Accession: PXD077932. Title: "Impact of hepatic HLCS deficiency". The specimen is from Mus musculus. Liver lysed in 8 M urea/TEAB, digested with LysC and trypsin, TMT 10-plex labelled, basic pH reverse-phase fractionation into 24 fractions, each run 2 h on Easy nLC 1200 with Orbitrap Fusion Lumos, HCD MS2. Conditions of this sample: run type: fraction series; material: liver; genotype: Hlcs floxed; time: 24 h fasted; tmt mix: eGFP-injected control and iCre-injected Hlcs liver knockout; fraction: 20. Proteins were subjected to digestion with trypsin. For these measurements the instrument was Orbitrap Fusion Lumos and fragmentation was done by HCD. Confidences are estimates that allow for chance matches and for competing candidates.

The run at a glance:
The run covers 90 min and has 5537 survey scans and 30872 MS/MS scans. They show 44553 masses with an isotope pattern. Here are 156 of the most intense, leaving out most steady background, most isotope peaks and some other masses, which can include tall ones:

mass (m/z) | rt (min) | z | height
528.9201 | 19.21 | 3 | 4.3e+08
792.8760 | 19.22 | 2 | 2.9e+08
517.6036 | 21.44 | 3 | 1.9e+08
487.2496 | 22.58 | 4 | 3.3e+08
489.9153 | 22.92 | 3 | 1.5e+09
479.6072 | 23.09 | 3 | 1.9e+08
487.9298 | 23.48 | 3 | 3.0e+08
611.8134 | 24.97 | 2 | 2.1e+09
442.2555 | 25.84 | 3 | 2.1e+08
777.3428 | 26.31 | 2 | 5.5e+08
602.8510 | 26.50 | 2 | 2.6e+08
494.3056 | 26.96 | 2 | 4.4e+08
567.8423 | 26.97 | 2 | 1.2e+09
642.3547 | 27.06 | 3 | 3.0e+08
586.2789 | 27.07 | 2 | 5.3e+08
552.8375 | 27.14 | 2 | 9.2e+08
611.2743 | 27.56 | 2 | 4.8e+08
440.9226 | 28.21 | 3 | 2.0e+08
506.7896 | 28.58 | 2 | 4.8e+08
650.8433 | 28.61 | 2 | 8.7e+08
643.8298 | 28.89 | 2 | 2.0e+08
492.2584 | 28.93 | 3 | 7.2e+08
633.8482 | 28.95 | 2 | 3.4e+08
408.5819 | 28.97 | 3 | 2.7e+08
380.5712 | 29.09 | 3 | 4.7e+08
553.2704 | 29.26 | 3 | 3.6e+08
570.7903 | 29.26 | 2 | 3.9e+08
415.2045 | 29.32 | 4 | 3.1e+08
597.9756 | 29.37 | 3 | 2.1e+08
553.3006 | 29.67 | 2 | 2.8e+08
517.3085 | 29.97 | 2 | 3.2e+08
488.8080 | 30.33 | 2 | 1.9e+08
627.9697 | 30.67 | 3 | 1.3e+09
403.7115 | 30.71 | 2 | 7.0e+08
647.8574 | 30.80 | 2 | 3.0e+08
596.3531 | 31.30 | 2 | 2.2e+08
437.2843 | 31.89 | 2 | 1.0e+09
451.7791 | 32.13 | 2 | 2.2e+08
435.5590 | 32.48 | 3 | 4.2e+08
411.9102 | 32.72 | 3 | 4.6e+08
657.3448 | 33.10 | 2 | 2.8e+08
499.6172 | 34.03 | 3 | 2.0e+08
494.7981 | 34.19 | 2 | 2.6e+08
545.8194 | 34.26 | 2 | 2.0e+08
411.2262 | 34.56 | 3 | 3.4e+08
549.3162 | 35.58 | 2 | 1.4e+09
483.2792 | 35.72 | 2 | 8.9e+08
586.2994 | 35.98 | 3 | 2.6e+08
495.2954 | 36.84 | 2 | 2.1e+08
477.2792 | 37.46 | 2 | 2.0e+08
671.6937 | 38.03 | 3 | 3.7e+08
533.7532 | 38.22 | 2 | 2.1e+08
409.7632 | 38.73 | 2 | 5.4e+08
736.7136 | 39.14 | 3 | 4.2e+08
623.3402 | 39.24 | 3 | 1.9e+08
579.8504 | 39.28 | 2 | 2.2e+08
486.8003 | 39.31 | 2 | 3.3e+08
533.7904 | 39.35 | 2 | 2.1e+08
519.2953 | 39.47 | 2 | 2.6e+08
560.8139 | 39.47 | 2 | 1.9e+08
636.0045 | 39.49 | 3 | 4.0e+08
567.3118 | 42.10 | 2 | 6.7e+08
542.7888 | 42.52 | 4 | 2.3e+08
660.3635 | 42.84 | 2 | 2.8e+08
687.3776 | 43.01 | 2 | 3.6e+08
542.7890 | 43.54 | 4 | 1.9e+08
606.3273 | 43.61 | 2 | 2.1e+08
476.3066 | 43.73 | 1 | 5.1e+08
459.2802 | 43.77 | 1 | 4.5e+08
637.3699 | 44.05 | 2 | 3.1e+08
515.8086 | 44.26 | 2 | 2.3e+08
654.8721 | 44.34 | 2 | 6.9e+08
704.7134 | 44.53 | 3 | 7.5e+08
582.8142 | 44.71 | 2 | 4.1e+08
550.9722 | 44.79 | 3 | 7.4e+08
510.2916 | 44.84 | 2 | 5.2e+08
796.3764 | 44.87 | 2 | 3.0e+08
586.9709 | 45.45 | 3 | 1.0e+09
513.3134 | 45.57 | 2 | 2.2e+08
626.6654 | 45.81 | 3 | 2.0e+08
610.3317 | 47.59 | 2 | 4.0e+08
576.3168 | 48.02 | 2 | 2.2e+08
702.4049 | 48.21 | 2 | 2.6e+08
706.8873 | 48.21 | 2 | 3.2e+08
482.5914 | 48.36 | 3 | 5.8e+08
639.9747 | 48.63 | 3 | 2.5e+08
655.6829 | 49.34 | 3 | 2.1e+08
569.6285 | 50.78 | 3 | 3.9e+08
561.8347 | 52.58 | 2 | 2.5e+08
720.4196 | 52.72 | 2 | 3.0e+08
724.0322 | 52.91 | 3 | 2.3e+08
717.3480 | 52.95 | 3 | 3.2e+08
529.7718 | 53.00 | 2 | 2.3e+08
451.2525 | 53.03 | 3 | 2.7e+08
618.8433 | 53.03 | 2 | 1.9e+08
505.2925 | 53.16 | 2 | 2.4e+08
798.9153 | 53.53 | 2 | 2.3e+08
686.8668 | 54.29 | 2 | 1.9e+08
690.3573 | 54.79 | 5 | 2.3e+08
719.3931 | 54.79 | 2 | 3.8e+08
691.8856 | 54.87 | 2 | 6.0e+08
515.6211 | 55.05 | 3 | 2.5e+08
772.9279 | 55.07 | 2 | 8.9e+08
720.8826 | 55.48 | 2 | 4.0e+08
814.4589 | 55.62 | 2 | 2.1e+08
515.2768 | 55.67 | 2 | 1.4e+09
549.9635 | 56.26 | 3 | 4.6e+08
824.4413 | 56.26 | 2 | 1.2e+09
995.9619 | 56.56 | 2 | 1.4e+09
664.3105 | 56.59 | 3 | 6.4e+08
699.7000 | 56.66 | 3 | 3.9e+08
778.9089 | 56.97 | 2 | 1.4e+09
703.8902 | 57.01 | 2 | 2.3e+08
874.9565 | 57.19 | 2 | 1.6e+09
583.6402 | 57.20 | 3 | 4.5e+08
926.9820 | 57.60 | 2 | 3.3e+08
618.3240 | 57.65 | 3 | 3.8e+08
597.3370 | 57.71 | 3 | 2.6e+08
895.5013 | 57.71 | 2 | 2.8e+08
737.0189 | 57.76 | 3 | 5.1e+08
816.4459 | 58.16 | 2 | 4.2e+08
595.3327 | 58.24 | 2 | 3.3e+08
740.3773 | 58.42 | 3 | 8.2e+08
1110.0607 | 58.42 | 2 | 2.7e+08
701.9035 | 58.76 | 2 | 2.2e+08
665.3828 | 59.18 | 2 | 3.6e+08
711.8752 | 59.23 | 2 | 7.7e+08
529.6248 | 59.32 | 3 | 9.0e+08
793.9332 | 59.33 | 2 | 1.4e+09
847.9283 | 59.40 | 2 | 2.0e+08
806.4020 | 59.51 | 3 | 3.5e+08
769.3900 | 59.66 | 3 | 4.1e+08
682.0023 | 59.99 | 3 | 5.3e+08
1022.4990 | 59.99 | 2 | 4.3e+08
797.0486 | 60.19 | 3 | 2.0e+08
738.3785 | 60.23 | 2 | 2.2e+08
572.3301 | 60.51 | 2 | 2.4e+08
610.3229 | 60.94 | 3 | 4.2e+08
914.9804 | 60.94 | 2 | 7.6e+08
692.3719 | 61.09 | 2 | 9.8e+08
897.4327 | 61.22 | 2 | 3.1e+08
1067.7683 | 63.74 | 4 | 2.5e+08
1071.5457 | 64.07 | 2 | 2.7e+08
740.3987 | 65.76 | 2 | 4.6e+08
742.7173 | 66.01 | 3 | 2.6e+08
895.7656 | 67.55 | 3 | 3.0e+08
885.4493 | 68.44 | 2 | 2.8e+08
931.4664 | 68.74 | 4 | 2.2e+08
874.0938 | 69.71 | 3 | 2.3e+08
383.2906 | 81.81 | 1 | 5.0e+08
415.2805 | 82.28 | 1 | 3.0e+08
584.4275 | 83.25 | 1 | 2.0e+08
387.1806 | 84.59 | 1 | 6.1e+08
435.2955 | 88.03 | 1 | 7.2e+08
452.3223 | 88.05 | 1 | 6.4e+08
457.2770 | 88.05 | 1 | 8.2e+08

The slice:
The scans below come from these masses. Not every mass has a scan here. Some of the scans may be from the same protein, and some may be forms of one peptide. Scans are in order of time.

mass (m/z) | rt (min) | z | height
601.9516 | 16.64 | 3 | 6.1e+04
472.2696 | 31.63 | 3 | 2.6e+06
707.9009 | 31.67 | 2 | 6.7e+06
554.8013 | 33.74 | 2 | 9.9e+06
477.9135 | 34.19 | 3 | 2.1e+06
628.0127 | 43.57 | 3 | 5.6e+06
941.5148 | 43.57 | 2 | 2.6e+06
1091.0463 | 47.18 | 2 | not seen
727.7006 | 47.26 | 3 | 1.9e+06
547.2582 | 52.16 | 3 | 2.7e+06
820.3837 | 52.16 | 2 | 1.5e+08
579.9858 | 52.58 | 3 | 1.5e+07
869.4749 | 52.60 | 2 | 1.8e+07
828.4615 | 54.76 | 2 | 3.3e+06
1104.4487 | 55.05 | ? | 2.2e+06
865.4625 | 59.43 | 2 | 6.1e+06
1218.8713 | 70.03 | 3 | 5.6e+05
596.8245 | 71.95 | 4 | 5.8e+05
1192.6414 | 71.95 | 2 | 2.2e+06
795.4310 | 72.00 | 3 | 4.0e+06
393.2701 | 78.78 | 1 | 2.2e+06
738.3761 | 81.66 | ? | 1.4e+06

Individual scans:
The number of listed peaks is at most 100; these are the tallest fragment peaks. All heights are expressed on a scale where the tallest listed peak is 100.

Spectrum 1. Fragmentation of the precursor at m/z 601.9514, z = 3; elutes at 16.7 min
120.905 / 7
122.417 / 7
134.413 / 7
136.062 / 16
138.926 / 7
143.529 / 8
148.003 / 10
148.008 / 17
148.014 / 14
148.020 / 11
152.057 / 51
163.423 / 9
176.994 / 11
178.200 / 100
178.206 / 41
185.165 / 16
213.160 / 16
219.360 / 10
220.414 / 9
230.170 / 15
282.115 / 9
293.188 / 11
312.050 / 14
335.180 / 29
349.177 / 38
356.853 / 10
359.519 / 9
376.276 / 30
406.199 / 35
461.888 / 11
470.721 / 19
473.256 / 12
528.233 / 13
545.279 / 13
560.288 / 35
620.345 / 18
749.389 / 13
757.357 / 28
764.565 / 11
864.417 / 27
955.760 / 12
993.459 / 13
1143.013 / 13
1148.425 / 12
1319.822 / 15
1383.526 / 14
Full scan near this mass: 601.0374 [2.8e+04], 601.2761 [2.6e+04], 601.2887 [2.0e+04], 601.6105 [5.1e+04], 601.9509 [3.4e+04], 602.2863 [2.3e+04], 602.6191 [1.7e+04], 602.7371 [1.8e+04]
Possible peptides:
#1 [TMT6plex]-DQSHNEN[Deamidated]EEDK[TMT6plex] [confident, 99%]
Fragment matches: [(376.276, "y1"), (620.345, "y3"), (749.389, "y4"), (864.417, "y5"), (993.459, "y6"), (473.256, "b2"), (560.288, "b3"), (349.177, "b4 2+"), (406.199, "b5 2+"), (470.721, "b6 2+"), (528.233, "b7 2+"), (230.170, "tag ion")]

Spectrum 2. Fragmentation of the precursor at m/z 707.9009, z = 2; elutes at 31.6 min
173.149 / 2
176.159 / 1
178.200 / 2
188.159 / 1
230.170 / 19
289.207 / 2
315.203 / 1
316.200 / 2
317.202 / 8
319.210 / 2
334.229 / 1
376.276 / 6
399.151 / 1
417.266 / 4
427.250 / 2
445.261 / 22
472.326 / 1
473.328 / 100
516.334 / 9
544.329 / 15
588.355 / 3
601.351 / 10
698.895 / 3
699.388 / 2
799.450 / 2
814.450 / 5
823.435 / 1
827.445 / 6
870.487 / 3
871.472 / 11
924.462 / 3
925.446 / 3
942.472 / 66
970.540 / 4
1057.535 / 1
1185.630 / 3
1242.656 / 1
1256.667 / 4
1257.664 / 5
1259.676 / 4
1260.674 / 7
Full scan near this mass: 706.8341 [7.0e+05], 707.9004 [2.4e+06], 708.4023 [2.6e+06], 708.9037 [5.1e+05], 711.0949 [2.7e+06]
Possible peptides:
#1 [TMT6plex]-SQVGPEDPK[TMT6plex] [confident, 99%]
Fragment matches: [(376.276, "y1"), (473.328, "y2"), (588.355, "y3"), (814.450, "y5"), (871.472, "y6"), (970.540, "y7"), (317.202, "b1"), (445.261, "b2"), (544.329, "b3"), (601.351, "b4"), (827.445, "b6"), (942.472, "b7"), (427.250, "b2-H2O"), (924.462, "b7-H2O"), (925.446, "b7-NH3"), (289.207, "a1"), (417.266, "a2"), (516.334, "a3"), (799.450, "a6"), (698.895, "precursor-H2O 2+"), (699.388, "precursor-NH3 2+"), (399.151, "int(GPED)"), (230.170, "tag ion")]

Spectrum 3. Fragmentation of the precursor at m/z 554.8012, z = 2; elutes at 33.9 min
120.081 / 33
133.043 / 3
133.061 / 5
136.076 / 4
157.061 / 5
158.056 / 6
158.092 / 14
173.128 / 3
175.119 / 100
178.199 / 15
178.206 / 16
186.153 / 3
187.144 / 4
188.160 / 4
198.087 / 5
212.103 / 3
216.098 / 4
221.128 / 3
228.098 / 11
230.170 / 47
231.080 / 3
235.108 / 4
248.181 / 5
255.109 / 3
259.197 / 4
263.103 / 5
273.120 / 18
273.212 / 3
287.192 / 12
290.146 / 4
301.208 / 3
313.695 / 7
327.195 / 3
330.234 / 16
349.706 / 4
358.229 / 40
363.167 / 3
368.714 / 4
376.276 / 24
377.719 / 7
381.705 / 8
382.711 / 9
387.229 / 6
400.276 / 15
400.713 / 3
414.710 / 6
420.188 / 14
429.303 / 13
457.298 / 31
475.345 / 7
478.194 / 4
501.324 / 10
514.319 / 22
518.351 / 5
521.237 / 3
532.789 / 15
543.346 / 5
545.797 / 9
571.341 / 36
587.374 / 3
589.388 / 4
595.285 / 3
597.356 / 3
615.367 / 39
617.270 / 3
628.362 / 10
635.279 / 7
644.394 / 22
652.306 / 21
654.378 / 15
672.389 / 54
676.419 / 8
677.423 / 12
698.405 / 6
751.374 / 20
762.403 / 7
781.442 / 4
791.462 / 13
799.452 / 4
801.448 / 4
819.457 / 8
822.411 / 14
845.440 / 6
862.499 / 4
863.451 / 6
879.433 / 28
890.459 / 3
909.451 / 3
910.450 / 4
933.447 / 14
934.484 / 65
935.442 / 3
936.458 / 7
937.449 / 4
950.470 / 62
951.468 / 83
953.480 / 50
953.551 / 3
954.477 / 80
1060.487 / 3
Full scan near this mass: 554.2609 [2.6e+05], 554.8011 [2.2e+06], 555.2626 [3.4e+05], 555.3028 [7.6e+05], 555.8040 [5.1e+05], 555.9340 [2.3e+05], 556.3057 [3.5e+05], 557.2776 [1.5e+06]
Possible peptides:
#1 [TMT6plex]-GAVGGTFDR [confident, 99%]
Fragment matches: [(175.119, "y1"), (290.146, "y2"), (595.285, "y5"), (652.306, "y6"), (751.374, "y7"), (822.411, "y8"), (287.192, "b1"), (358.229, "b2"), (457.298, "b3"), (514.319, "b4"), (571.341, "b5"), (672.389, "b6"), (819.457, "b7"), (934.484, "b8"), (158.092, "y1-NH3"), (273.120, "y2-NH3"), (420.188, "y3-NH3"), (521.237, "y4-NH3"), (635.279, "y6-NH3"), (654.378, "b6-H2O"), (801.448, "b7-H2O"), (259.197, "a1"), (330.234, "a2"), (429.303, "a3"), (543.346, "a5"), (644.394, "a6"), (791.462, "a7"), (545.797, "precursor-H2O 2+"), (198.087, "int(GGT-H2O)"), (216.098, "int(GGT)"), (235.108, "int(FD-CO)"), (263.103, "int(FD)"), (363.167, "int(GGTF)"), (120.081, "immonium F"), (230.170, "tag ion")]

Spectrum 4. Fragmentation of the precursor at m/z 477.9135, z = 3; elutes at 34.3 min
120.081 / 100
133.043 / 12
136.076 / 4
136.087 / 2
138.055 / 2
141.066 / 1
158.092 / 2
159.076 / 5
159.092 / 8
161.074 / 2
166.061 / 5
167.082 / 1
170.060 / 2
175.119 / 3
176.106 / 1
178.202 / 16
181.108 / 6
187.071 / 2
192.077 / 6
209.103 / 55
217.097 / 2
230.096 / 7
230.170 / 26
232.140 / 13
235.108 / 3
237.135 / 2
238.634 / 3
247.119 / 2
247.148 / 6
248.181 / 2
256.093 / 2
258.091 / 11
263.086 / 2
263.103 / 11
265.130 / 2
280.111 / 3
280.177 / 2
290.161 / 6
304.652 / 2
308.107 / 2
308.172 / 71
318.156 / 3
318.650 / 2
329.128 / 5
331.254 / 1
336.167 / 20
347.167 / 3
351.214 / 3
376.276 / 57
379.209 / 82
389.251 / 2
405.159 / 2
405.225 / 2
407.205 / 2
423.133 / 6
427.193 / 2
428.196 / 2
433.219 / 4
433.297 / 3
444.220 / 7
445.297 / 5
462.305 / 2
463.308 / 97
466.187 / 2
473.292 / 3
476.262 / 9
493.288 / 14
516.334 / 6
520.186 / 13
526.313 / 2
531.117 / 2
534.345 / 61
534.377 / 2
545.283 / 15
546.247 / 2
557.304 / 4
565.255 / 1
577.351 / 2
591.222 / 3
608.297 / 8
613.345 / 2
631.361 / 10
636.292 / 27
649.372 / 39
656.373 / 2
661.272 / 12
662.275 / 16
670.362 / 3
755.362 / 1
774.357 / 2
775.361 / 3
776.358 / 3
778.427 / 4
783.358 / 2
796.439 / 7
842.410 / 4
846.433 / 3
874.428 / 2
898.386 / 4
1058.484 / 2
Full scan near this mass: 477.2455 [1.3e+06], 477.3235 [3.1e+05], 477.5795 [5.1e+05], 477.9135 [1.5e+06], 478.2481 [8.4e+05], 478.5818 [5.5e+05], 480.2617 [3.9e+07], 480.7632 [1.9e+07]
Possible peptides:
#1 AHVAPC[Carbamidomethyl]FDASK[TMT6plex] [confident, 99%]
Fragment matches: [(376.276, "y1"), (463.308, "y2"), (534.345, "y3"), (649.372, "y4"), (796.439, "y5"), (209.103, "b2"), (308.172, "b3"), (379.209, "b4"), (476.262, "b5"), (238.634, "b5 2+"), (636.292, "b6"), (318.650, "b6 2+"), (783.358, "b7"), (898.386, "b8"), (445.297, "y2-H2O"), (516.334, "y3-H2O"), (631.361, "y4-H2O"), (778.427, "y5-H2O"), (290.161, "b3-H2O"), (181.108, "a2"), (280.177, "a3"), (351.214, "a4"), (608.297, "a6"), (755.362, "a7"), (141.066, "int(AS-H2O)"), (159.076, "int(AS)"), (187.071, "int(DA)"), (230.096, "int(PC[Carbamidomethyl]-CO)"), (235.108, "int(FD-CO)"), (237.135, "int(HV)"), (258.091, "int(PC[Carbamidomethyl])"), (263.103, "int(FD)"), (280.111, "int(C[Carbamidomethyl]F-CO)"), (308.107, "int(C[Carbamidomethyl]F)"), (329.128, "int(APC[Carbamidomethyl])"), (405.159, "int(PC[Carbamidomethyl]F)"), (405.225, "int(HVAP)"), (423.133, "int(C[Carbamidomethyl]FD)"), (428.196, "int(VAPC[Carbamidomethyl])"), (520.186, "int(PC[Carbamidomethyl]FD)"), (591.222, "int(PC[Carbamidomethyl]FDA)"), (120.081, "immonium F"), (133.043, "immonium C(cam)"), (230.170, "tag ion")]

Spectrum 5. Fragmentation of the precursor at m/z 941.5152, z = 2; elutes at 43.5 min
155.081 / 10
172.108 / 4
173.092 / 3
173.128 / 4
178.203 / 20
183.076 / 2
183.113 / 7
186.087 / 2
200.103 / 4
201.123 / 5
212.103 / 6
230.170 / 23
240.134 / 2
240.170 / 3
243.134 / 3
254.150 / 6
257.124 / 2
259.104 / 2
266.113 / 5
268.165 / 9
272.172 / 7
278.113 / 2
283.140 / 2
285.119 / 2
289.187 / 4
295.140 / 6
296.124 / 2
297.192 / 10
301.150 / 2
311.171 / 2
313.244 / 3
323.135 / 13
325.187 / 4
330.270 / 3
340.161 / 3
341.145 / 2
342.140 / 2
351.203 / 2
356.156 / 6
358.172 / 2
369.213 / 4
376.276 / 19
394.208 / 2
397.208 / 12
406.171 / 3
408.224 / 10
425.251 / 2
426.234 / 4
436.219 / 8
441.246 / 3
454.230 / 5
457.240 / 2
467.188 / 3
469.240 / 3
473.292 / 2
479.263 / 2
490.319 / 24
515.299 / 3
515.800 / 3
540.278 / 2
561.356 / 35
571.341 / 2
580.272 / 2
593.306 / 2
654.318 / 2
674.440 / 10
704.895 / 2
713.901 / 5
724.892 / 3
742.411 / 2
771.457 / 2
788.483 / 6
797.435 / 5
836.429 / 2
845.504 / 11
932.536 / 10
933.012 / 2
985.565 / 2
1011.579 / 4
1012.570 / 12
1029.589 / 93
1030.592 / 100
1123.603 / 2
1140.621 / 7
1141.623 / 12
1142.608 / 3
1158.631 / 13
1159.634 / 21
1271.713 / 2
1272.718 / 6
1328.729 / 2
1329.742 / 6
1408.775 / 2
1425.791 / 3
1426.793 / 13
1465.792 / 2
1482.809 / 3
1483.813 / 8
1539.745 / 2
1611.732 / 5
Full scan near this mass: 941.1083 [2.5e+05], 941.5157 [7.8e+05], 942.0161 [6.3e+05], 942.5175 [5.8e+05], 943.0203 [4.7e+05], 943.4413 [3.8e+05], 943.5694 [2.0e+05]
Possible peptides:
#1 VTAQGPGLEPSGNIANK[TMT6plex] [confident, 99%]
Fragment matches: [(376.276, "y1"), (490.319, "y2"), (561.356, "y3"), (674.440, "y4"), (788.483, "y5"), (845.504, "y6"), (932.536, "y7"), (1029.589, "y8"), (515.299, "y8 2+"), (1158.631, "y9"), (1271.713, "y10"), (1328.729, "y11"), (1425.791, "y12"), (1482.809, "y13"), (201.123, "b2"), (457.240, "b5"), (473.292, "y2-NH3"), (771.457, "y5-NH3"), (1011.579, "y8-H2O"), (1012.570, "y8-NH3"), (1140.621, "y9-H2O"), (1408.775, "y12-NH3"), (1465.792, "y13-NH3"), (183.113, "b2-H2O"), (254.150, "b3-H2O"), (593.306, "b7-H2O"), (173.128, "a2"), (155.081, "int(GP)"), (172.108, "int(AQ-CO)"), (173.092, "int(TA)"), (186.087, "int(QG)"), (200.103, "int(AQ)"), (212.103, "int(GPG)"), (243.134, "int(LE)"), (257.124, "int(AQG)"), (259.104, "int(SGN)"), (268.165, "int(PGL)"), (283.140, "int(QGP)"), (301.150, "int(TAQ)"), (325.187, "int(GPGL)"), (340.161, "int(QGPG)"), (356.156, "int(PSGN)"), (358.172, "int(TAQG)"), (397.208, "int(PGLE)"), (469.240, "int(PSGNI)"), (540.278, "int(PSGNIA)"), (230.170, "tag ion"), (1030.592, "y8 isotope")]

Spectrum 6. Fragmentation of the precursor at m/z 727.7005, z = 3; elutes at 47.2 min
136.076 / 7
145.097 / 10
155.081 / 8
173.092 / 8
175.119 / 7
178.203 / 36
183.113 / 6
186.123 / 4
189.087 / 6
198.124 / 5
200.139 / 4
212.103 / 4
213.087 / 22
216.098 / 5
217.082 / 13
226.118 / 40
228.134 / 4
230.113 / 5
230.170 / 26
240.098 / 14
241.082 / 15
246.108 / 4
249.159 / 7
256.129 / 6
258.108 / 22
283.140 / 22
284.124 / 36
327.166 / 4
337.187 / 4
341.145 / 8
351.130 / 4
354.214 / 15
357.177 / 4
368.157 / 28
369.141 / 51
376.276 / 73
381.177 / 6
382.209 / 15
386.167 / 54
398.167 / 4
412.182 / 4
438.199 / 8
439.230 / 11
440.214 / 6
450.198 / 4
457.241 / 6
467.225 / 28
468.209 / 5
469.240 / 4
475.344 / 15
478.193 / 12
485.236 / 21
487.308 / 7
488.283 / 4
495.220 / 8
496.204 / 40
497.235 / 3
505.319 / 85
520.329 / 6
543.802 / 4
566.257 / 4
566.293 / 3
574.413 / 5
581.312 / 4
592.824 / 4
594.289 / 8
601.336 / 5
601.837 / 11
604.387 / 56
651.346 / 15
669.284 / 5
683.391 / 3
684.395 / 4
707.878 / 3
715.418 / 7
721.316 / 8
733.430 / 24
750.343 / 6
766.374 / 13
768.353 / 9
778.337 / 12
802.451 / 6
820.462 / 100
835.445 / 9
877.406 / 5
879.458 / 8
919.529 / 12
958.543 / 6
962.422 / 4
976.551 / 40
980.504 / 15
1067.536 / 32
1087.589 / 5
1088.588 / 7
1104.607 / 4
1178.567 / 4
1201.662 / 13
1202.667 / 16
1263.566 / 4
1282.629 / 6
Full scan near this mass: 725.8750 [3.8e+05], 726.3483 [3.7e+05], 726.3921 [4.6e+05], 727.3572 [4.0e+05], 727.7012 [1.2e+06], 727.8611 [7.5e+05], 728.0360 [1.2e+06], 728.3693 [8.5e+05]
Possible peptides:
#1 QEQVPGEPDPQGVSEVEK[TMT6plex] [confident, 99%]
Fragment matches: [(376.276, "y1"), (505.319, "y2"), (604.387, "y3"), (733.430, "y4"), (820.462, "y5"), (919.529, "y6"), (976.551, "y7"), (1104.607, "y8"), (1201.662, "y9"), (601.336, "y9 2+"), (258.108, "b2"), (386.167, "b3"), (485.236, "b4"), (768.353, "b7"), (487.308, "y2-H2O"), (715.418, "y4-H2O"), (802.451, "y5-H2O"), (958.543, "y7-H2O"), (1087.589, "y8-NH3"), (543.802, "y8-H2O 2+"), (592.824, "y9-NH3 2+"), (240.098, "b2-H2O"), (241.082, "b2-NH3"), (368.157, "b3-H2O"), (369.141, "b3-NH3"), (467.225, "b4-H2O"), (468.209, "b4-NH3"), (750.343, "b7-H2O"), (962.422, "b9-H2O"), (230.113, "a2"), (457.241, "a4"), (155.081, "int(PG)"), (189.087, "int(SE-CO)"), (198.124, "int(PQ-CO)"), (200.139, "int(QV-CO)"), (213.087, "int(PD)"), (217.082, "int(SE)"), (226.118, "int(PQ)"), (228.134, "int(QV)"), (283.140, "int(PQG)"), (284.124, "int(PGE)"), (341.145, "int(DPQ)"), (357.177, "int(EQV)"), (381.177, "int(PGEP)"), (382.209, "int(QVPG)"), (398.167, "int(DPQG)"), (438.199, "int(PDPQ)"), (469.240, "int(PQGVS)"), (495.220, "int(PDPQG)"), (496.204, "int(PGEPD)"), (594.289, "int(PDPQGV)"), (230.170, "tag ion"), (1088.588, "y8-NH3 isotope"), (1202.667, "y9 isotope")]

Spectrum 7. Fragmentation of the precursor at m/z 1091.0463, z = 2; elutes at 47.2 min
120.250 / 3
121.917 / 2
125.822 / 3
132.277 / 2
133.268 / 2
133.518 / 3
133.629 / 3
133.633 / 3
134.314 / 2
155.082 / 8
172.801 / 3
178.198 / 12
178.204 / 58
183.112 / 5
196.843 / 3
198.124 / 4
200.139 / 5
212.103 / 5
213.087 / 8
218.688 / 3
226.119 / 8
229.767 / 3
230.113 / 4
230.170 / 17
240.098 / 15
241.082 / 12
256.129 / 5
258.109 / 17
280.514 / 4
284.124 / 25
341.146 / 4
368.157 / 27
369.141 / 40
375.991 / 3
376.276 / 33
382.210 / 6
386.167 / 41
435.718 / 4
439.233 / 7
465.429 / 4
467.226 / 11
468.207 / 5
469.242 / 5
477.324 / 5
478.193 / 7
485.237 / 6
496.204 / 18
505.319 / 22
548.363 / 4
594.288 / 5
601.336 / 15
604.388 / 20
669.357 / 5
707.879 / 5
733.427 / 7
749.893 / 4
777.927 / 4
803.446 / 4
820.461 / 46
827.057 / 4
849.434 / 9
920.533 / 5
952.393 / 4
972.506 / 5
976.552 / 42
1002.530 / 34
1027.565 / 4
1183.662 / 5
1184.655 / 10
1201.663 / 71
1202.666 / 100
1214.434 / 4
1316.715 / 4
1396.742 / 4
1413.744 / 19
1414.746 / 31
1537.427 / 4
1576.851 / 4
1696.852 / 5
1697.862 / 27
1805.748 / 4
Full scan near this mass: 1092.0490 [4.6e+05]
The same neutral mass as scan 6, at another charge and at about the same time. Recurring here: that scan's y1, y2, y3, y4, y5, y7, y9 and y9 2+.
Possible peptides:
#1 QEQVPGEPDPQGVSEVEK[TMT6plex] [confident, 99%]
Fragment matches: [(376.276, "y1"), (505.319, "y2"), (604.388, "y3"), (733.427, "y4"), (820.461, "y5"), (976.552, "y7"), (1201.663, "y9"), (601.336, "y9 2+"), (1413.744, "y11"), (1696.852, "y14"), (258.109, "b2"), (386.167, "b3"), (485.237, "b4"), (1183.662, "y9-H2O"), (240.098, "b2-H2O"), (241.082, "b2-NH3"), (368.157, "b3-H2O"), (369.141, "b3-NH3"), (467.226, "b4-H2O"), (468.207, "b4-NH3"), (230.113, "a2"), (155.082, "int(PG)"), (198.124, "int(PQ-CO)"), (213.087, "int(PD)"), (226.119, "int(PQ)"), (284.124, "int(PGE)"), (341.146, "int(DPQ)"), (382.210, "int(QVPG)"), (469.242, "int(PQGVS)"), (496.204, "int(PGEPD)"), (594.288, "int(PDPQGV)"), (230.170, "tag ion"), (1202.666, "y9 isotope"), (1414.746, "y11 isotope")]

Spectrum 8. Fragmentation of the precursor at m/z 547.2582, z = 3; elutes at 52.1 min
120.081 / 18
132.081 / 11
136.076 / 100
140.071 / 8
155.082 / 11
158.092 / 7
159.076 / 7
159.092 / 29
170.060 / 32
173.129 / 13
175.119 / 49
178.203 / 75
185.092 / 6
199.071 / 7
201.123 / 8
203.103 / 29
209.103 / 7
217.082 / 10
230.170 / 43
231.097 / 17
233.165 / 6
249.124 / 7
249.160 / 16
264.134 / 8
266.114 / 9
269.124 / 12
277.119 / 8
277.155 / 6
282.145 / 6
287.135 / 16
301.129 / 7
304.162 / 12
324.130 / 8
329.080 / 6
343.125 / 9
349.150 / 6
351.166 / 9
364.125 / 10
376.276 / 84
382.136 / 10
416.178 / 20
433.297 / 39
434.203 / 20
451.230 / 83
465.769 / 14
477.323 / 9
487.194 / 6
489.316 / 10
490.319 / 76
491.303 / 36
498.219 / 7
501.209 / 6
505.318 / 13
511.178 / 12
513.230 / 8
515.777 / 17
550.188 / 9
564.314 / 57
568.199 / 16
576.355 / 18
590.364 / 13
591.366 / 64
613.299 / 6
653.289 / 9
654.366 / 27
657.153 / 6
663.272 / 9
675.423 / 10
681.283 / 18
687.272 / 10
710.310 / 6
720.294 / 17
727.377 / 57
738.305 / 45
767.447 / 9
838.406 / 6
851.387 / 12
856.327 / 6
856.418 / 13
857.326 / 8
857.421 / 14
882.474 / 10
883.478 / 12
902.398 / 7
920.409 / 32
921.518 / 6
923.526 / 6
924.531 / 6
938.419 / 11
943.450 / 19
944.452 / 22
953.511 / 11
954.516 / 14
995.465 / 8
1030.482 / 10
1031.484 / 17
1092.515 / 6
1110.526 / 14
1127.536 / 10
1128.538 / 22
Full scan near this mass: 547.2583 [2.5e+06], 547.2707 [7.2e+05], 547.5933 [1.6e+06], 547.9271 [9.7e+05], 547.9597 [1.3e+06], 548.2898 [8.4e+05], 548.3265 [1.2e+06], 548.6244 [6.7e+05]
Possible peptides:
#1 TEQGPPSSEYIFER [confident, 99%]
Fragment matches: [(175.119, "y1"), (304.162, "y2"), (451.230, "y3"), (564.314, "y4"), (727.377, "y5"), (856.418, "y6"), (943.450, "y7"), (1030.482, "y8"), (1127.536, "y9"), (231.097, "b2"), (416.178, "b4"), (513.230, "b5"), (158.092, "y1-NH3"), (287.135, "y2-NH3"), (434.203, "y3-NH3"), (838.406, "y6-H2O"), (203.103, "a2"), (264.134, "int(PPS-H2O)"), (282.145, "int(PPS)"), (498.219, "int(PPSSE)"), (120.081, "immonium F"), (136.076, "immonium Y"), (944.452, "y7 isotope")]

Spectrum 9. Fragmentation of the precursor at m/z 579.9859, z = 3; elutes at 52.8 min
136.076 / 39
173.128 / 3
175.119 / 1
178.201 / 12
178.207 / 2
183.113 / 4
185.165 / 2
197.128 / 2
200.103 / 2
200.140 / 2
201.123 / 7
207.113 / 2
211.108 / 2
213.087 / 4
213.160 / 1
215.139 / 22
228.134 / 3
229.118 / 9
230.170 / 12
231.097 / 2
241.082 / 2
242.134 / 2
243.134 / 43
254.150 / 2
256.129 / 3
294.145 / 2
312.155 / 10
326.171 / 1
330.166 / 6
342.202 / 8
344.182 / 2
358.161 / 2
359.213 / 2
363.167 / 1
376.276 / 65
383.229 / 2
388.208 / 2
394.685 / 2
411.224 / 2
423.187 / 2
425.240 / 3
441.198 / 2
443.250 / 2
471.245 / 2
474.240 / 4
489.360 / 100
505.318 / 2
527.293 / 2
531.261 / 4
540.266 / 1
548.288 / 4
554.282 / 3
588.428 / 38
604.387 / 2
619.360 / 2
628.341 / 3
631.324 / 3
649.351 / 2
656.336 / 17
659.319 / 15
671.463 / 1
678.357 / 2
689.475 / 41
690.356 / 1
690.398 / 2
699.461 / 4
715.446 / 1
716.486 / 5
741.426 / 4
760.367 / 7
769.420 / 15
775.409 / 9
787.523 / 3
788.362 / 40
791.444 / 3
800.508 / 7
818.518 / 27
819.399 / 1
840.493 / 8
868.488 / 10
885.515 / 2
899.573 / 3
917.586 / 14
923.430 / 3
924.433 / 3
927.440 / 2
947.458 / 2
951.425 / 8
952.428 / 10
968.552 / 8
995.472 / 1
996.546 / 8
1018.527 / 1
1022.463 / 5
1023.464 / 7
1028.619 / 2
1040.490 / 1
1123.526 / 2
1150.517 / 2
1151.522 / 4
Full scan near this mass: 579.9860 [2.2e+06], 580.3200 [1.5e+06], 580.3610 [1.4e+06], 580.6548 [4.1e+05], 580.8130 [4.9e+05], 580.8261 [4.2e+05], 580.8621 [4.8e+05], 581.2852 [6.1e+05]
Possible peptides:
#1 [TMT6plex]-EDGQEYAQVIK[TMT6plex] [confident, 99%]
Fragment matches: [(376.276, "y1"), (489.360, "y2"), (588.428, "y3"), (716.486, "y4"), (787.523, "y5"), (359.213, "b1"), (474.240, "b2"), (531.261, "b3"), (659.319, "b4"), (788.362, "b5"), (951.425, "b6"), (1022.463, "b7"), (1150.517, "b8"), (699.461, "y4-NH3"), (631.324, "a4"), (760.367, "a5"), (923.430, "a6"), (185.165, "int(VI-CO)"), (200.103, "int(AQ)"), (200.140, "int(QV-CO)"), (213.160, "int(VI)"), (228.134, "int(QV)"), (363.167, "int(YAQ)"), (136.076, "immonium Y"), (230.170, "tag ion"), (952.428, "b6 isotope")]

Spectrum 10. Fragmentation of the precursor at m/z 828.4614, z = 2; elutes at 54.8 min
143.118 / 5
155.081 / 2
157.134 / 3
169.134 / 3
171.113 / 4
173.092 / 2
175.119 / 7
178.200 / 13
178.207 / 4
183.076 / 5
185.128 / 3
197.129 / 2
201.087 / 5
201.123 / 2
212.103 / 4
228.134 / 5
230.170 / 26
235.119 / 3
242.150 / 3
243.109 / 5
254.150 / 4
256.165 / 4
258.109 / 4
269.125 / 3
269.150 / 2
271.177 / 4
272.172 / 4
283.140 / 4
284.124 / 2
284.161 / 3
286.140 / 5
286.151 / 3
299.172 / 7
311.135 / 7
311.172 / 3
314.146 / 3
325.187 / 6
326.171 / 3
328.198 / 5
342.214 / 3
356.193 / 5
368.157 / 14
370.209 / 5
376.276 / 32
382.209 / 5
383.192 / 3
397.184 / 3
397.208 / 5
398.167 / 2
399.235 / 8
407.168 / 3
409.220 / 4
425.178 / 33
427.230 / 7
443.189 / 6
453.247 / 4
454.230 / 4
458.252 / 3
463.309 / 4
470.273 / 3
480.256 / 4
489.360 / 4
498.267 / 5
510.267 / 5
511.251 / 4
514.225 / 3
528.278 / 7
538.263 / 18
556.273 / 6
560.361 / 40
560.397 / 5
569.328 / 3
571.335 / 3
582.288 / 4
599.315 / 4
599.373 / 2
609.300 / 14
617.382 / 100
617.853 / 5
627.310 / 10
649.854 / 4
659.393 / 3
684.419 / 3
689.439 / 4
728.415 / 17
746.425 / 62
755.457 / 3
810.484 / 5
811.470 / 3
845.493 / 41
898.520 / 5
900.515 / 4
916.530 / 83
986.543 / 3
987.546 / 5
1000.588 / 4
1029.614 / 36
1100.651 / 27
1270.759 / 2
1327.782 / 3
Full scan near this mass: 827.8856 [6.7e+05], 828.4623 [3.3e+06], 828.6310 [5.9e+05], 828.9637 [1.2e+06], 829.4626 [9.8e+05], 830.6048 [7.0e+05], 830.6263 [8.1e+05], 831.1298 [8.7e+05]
Possible peptides:
#1 EAGAGGLAIAVEGPSK[TMT6plex] [confident, 99%]
Fragment matches: [(376.276, "y1"), (463.309, "y2"), (560.361, "y3"), (617.382, "y4"), (746.425, "y5"), (845.493, "y6"), (916.530, "y7"), (1029.614, "y8"), (1100.651, "y9"), (1270.759, "y11"), (1327.782, "y12"), (201.087, "b2"), (258.109, "b3"), (443.189, "b6"), (556.273, "b7"), (627.310, "b8"), (599.373, "y4-H2O"), (898.520, "y7-H2O"), (183.076, "b2-H2O"), (311.135, "b4-H2O"), (368.157, "b5-H2O"), (425.178, "b6-H2O"), (538.263, "b7-H2O"), (609.300, "b8-H2O"), (173.092, "a2"), (528.278, "a7"), (599.315, "a8"), (143.118, "int(GL-CO)"), (155.081, "int(GP)"), (157.134, "int(LA-CO)"), (171.113, "int(GL)"), (185.128, "int(LA)"), (228.134, "int(GGL)"), (242.150, "int(GLA)"), (243.109, "int(GAGG)"), (256.165, "int(AIA)"), (284.124, "int(EGP)"), (286.140, "int(VEG)"), (299.172, "int(AGGL)"), (383.192, "int(VEGP)"), (230.170, "tag ion")]

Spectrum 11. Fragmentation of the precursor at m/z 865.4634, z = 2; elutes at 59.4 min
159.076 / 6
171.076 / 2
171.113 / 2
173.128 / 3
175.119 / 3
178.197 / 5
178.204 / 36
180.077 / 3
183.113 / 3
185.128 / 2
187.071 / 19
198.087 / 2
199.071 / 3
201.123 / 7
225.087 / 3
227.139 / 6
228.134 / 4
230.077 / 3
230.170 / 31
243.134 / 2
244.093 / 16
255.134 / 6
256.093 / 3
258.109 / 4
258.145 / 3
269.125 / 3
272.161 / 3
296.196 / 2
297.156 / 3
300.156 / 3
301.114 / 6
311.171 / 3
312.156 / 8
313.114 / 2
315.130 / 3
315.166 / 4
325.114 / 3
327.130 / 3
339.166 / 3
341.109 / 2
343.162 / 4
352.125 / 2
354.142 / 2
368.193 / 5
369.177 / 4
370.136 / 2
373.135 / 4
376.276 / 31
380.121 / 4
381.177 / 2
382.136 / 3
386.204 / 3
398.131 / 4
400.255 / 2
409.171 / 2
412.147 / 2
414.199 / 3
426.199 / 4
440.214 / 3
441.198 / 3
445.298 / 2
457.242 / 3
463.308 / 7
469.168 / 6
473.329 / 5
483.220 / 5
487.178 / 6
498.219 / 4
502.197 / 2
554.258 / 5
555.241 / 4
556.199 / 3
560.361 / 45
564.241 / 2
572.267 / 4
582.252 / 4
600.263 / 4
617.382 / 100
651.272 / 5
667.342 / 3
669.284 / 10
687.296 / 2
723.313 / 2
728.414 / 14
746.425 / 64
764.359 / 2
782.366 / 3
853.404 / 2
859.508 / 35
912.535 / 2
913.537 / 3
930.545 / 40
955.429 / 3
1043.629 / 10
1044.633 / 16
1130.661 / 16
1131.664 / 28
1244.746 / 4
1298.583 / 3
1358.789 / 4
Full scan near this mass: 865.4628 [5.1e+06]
Possible peptides:
#1 DAGEGGLSLAIEGPSK[TMT6plex] [confident, 99%]
Fragment matches: [(376.276, "y1"), (463.308, "y2"), (560.361, "y3"), (617.382, "y4"), (746.425, "y5"), (859.508, "y6"), (930.545, "y7"), (1043.629, "y8"), (1130.661, "y9"), (187.071, "b2"), (244.093, "b3"), (373.135, "b4"), (487.178, "b6"), (600.263, "b7"), (687.296, "b8"), (445.298, "y2-H2O"), (728.414, "y5-H2O"), (912.535, "y7-H2O"), (412.147, "b5-H2O"), (469.168, "b6-H2O"), (582.252, "b7-H2O"), (669.284, "b8-H2O"), (782.366, "b9-H2O"), (853.404, "b10-H2O"), (159.076, "a2"), (572.267, "a7"), (171.113, "int(GL)"), (173.128, "int(LS-CO)"), (183.113, "int(LS-H2O)"), (185.128, "int(LA)"), (201.123, "int(LS)"), (228.134, "int(GGL)"), (243.134, "int(IE)"), (258.109, "int(AGE)"), (258.145, "int(GLS)"), (272.161, "int(SLA)"), (300.156, "int(IEG)"), (301.114, "int(GEGG)"), (315.130, "int(AGEG)"), (315.166, "int(GGLS)"), (230.170, "tag ion")]

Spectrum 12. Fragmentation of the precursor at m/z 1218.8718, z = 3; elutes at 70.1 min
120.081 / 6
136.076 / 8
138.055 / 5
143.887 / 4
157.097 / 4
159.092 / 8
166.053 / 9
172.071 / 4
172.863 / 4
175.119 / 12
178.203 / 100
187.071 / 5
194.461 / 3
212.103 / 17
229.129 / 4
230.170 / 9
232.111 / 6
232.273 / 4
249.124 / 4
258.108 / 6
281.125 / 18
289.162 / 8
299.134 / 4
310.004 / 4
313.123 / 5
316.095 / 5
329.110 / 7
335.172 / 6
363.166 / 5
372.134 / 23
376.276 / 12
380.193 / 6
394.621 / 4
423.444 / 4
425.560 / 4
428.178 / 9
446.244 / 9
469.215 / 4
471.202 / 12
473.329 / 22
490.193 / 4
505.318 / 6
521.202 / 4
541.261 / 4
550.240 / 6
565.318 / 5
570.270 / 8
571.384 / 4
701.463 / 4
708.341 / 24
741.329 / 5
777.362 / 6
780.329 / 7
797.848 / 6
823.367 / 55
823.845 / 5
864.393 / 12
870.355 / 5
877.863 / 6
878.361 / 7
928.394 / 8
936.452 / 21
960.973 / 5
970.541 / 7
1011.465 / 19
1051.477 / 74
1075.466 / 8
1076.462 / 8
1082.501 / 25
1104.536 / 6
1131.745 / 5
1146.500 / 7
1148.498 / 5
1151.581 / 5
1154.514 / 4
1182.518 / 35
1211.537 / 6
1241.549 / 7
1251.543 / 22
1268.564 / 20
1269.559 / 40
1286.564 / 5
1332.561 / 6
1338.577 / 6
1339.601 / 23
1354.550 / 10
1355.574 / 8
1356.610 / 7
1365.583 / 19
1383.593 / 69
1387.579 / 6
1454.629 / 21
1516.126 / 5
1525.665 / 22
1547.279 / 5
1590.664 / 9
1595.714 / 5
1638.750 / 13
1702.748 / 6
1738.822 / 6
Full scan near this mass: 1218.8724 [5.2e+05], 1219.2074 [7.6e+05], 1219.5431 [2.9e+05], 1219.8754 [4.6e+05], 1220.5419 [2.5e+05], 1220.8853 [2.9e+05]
Possible peptides:
#1 [TMT6plex]-SEFDDIDMSNPNC[Carbamidomethyl]VVIADAGEAFSYQNM[Oxidation]NR [confident, 99%]
Fragment matches: [(175.119, "y1"), (289.162, "y2"), (550.240, "y4"), (928.394, "y7"), (1075.466, "y8"), (1146.500, "y9"), (1332.561, "y11"), (1702.748, "y15"), (446.244, "b2"), (708.341, "b4"), (823.367, "b5"), (936.452, "b6"), (1051.477, "b7"), (1182.518, "b8"), (1269.559, "b9"), (1383.593, "b10"), (777.362, "y6-CH4SO"), (864.393, "y7-CH4SO"), (1011.465, "y8-CH4SO"), (1082.501, "y9-CH4SO"), (1211.537, "y10-CH4SO"), (1268.564, "y11-CH4SO"), (1339.601, "y12-CH4SO"), (1454.629, "y13-CH4SO"), (1525.665, "y14-CH4SO"), (1638.750, "y15-CH4SO"), (1251.543, "b9-H2O"), (1365.583, "b10-H2O"), (565.318, "a3"), (1241.549, "a9"), (258.108, "int(ADA)"), (281.125, "int(SNP-H2O)"), (299.134, "int(SNP)"), (372.134, "int(PNC[Carbamidomethyl])"), (471.202, "int(PNC[Carbamidomethyl]V)"), (570.270, "int(PNC[Carbamidomethyl]VV)"), (120.081, "immonium F"), (136.076, "immonium Y"), (230.170, "tag ion"), (1076.462, "y8 isotope")]

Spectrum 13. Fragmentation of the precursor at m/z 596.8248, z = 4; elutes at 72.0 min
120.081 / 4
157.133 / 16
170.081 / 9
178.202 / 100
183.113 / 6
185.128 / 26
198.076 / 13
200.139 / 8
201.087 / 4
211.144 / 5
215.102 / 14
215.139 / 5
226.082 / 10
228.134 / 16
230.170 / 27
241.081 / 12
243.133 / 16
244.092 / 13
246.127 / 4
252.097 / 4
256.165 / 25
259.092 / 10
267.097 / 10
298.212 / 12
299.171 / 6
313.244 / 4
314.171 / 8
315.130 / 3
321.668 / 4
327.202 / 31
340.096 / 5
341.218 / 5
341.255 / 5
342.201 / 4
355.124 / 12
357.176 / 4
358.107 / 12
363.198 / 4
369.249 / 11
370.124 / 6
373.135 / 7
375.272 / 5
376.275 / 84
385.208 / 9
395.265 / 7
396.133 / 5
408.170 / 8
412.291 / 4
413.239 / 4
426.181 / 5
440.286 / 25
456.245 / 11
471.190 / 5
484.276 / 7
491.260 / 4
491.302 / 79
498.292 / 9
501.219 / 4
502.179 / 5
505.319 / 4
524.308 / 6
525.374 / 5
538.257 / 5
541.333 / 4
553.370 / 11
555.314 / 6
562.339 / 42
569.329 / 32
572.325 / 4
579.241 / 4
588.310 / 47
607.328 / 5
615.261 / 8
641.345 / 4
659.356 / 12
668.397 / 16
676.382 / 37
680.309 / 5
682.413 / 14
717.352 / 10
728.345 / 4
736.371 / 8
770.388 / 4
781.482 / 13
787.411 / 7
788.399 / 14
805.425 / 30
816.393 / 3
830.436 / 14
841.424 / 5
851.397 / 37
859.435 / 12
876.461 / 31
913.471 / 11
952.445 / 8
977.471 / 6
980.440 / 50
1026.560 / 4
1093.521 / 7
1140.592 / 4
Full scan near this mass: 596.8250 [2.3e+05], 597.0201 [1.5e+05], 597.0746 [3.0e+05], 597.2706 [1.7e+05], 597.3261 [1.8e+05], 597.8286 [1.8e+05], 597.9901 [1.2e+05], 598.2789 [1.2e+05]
Possible peptides:
#1 IAIAALEVLEEENLAENADK[TMT6plex] [confident, 99%]
Fragment matches: [(376.275, "y1"), (491.302, "y2"), (562.339, "y3"), (676.382, "y4"), (805.425, "y5"), (876.461, "y6"), (185.128, "b2"), (298.212, "b3"), (369.249, "b4"), (440.286, "b5"), (553.370, "b6"), (682.413, "b7"), (781.482, "b8"), (659.356, "y4-NH3"), (787.411, "y5-H2O"), (788.399, "y5-NH3"), (859.435, "y6-NH3"), (157.133, "a2"), (341.255, "a4"), (412.291, "a5"), (525.374, "a6"), (256.165, "int(AIA)"), (299.171, "int(NLA)"), (314.171, "int(ALE)"), (315.130, "int(AEN)"), (327.202, "int(AIAA)"), (342.201, "int(LEV)"), (355.124, "int(EEN-H2O)"), (357.176, "int(ENL)"), (373.135, "int(EEN)"), (385.208, "int(AALE)"), (413.239, "int(ALEV)"), (501.219, "int(LEEE)"), (502.179, "int(EEEN)"), (230.170, "tag ion")]

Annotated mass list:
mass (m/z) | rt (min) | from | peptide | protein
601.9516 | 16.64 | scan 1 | [TMT6plex]-DQSHNEN[Deamidated]EEDK[TMT6plex] | Coasy
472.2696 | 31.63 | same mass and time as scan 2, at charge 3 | [TMT6plex]-SQVGPEDPK[TMT6plex] | Ogfr
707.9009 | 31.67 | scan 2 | [TMT6plex]-SQVGPEDPK[TMT6plex] | Ogfr
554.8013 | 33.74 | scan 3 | [TMT6plex]-GAVGGTFDR | Coasy
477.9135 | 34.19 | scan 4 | AHVAPC[Carbamidomethyl]FDASK[TMT6plex] | Flna
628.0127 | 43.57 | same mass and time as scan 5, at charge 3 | VTAQGPGLEPSGNIANK[TMT6plex] | Flna
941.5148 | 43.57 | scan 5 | VTAQGPGLEPSGNIANK[TMT6plex] | Flna
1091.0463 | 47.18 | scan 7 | QEQVPGEPDPQGVSEVEK[TMT6plex] | Ogfr
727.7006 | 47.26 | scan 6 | QEQVPGEPDPQGVSEVEK[TMT6plex] | Ogfr
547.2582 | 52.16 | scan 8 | TEQGPPSSEYIFER | Oat
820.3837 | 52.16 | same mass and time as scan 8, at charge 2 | TEQGPPSSEYIFER | Oat
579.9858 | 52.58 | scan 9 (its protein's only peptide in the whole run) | [TMT6plex]-EDGQEYAQVIK[TMT6plex] | Eif1ax (or a close relative) (rests on one peptide)
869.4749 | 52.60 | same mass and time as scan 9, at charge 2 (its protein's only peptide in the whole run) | [TMT6plex]-EDGQEYAQVIK[TMT6plex] | Eif1ax (or a close relative) (rests on one peptide)
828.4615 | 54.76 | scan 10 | EAGAGGLAIAVEGPSK[TMT6plex] | Flna
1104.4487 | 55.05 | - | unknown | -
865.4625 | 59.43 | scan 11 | DAGEGGLSLAIEGPSK[TMT6plex] | Flna
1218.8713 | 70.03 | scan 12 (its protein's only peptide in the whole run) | [TMT6plex]-SEFDDIDMSNPNC[Carbamidomethyl]VVIADAGEAFSYQNM[Oxidation]NR | Lhpp (rests on one peptide)
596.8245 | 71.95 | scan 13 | IAIAALEVLEEENLAENADK[TMT6plex] | Oat
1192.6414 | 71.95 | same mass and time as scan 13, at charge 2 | IAIAALEVLEEENLAENADK[TMT6plex] | Oat
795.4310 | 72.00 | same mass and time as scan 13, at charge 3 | IAIAALEVLEEENLAENADK[TMT6plex] | Oat
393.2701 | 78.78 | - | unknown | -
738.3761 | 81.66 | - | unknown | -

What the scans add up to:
- Scans 1 and 3: 2 peptides of Bifunctional coenzyme A synthase (Coasy, Q9DBL7). These scans cover residues 193-201 and 319-329 of its 563 residues.
- Scans 2, 6 and 7: 2 peptides of Opioid growth factor receptor (Ogfr, Q99PG2). These scans cover residues 375-392 and 473-481 of its 633 residues.
- Scans 4, 5, 10 and 11: 4 peptides of Filamin-A (Flna, Q8BTM8). These scans cover residues 384-400, 1152-1162, 1892-1907 and 2265-2280 of its 2647 residues.
- Scans 8 and 13: 2 peptides of Ornithine aminotransferase, mitochondrial (Oat, P29758). These scans cover residues 33-46 and 332-351 of its 439 residues.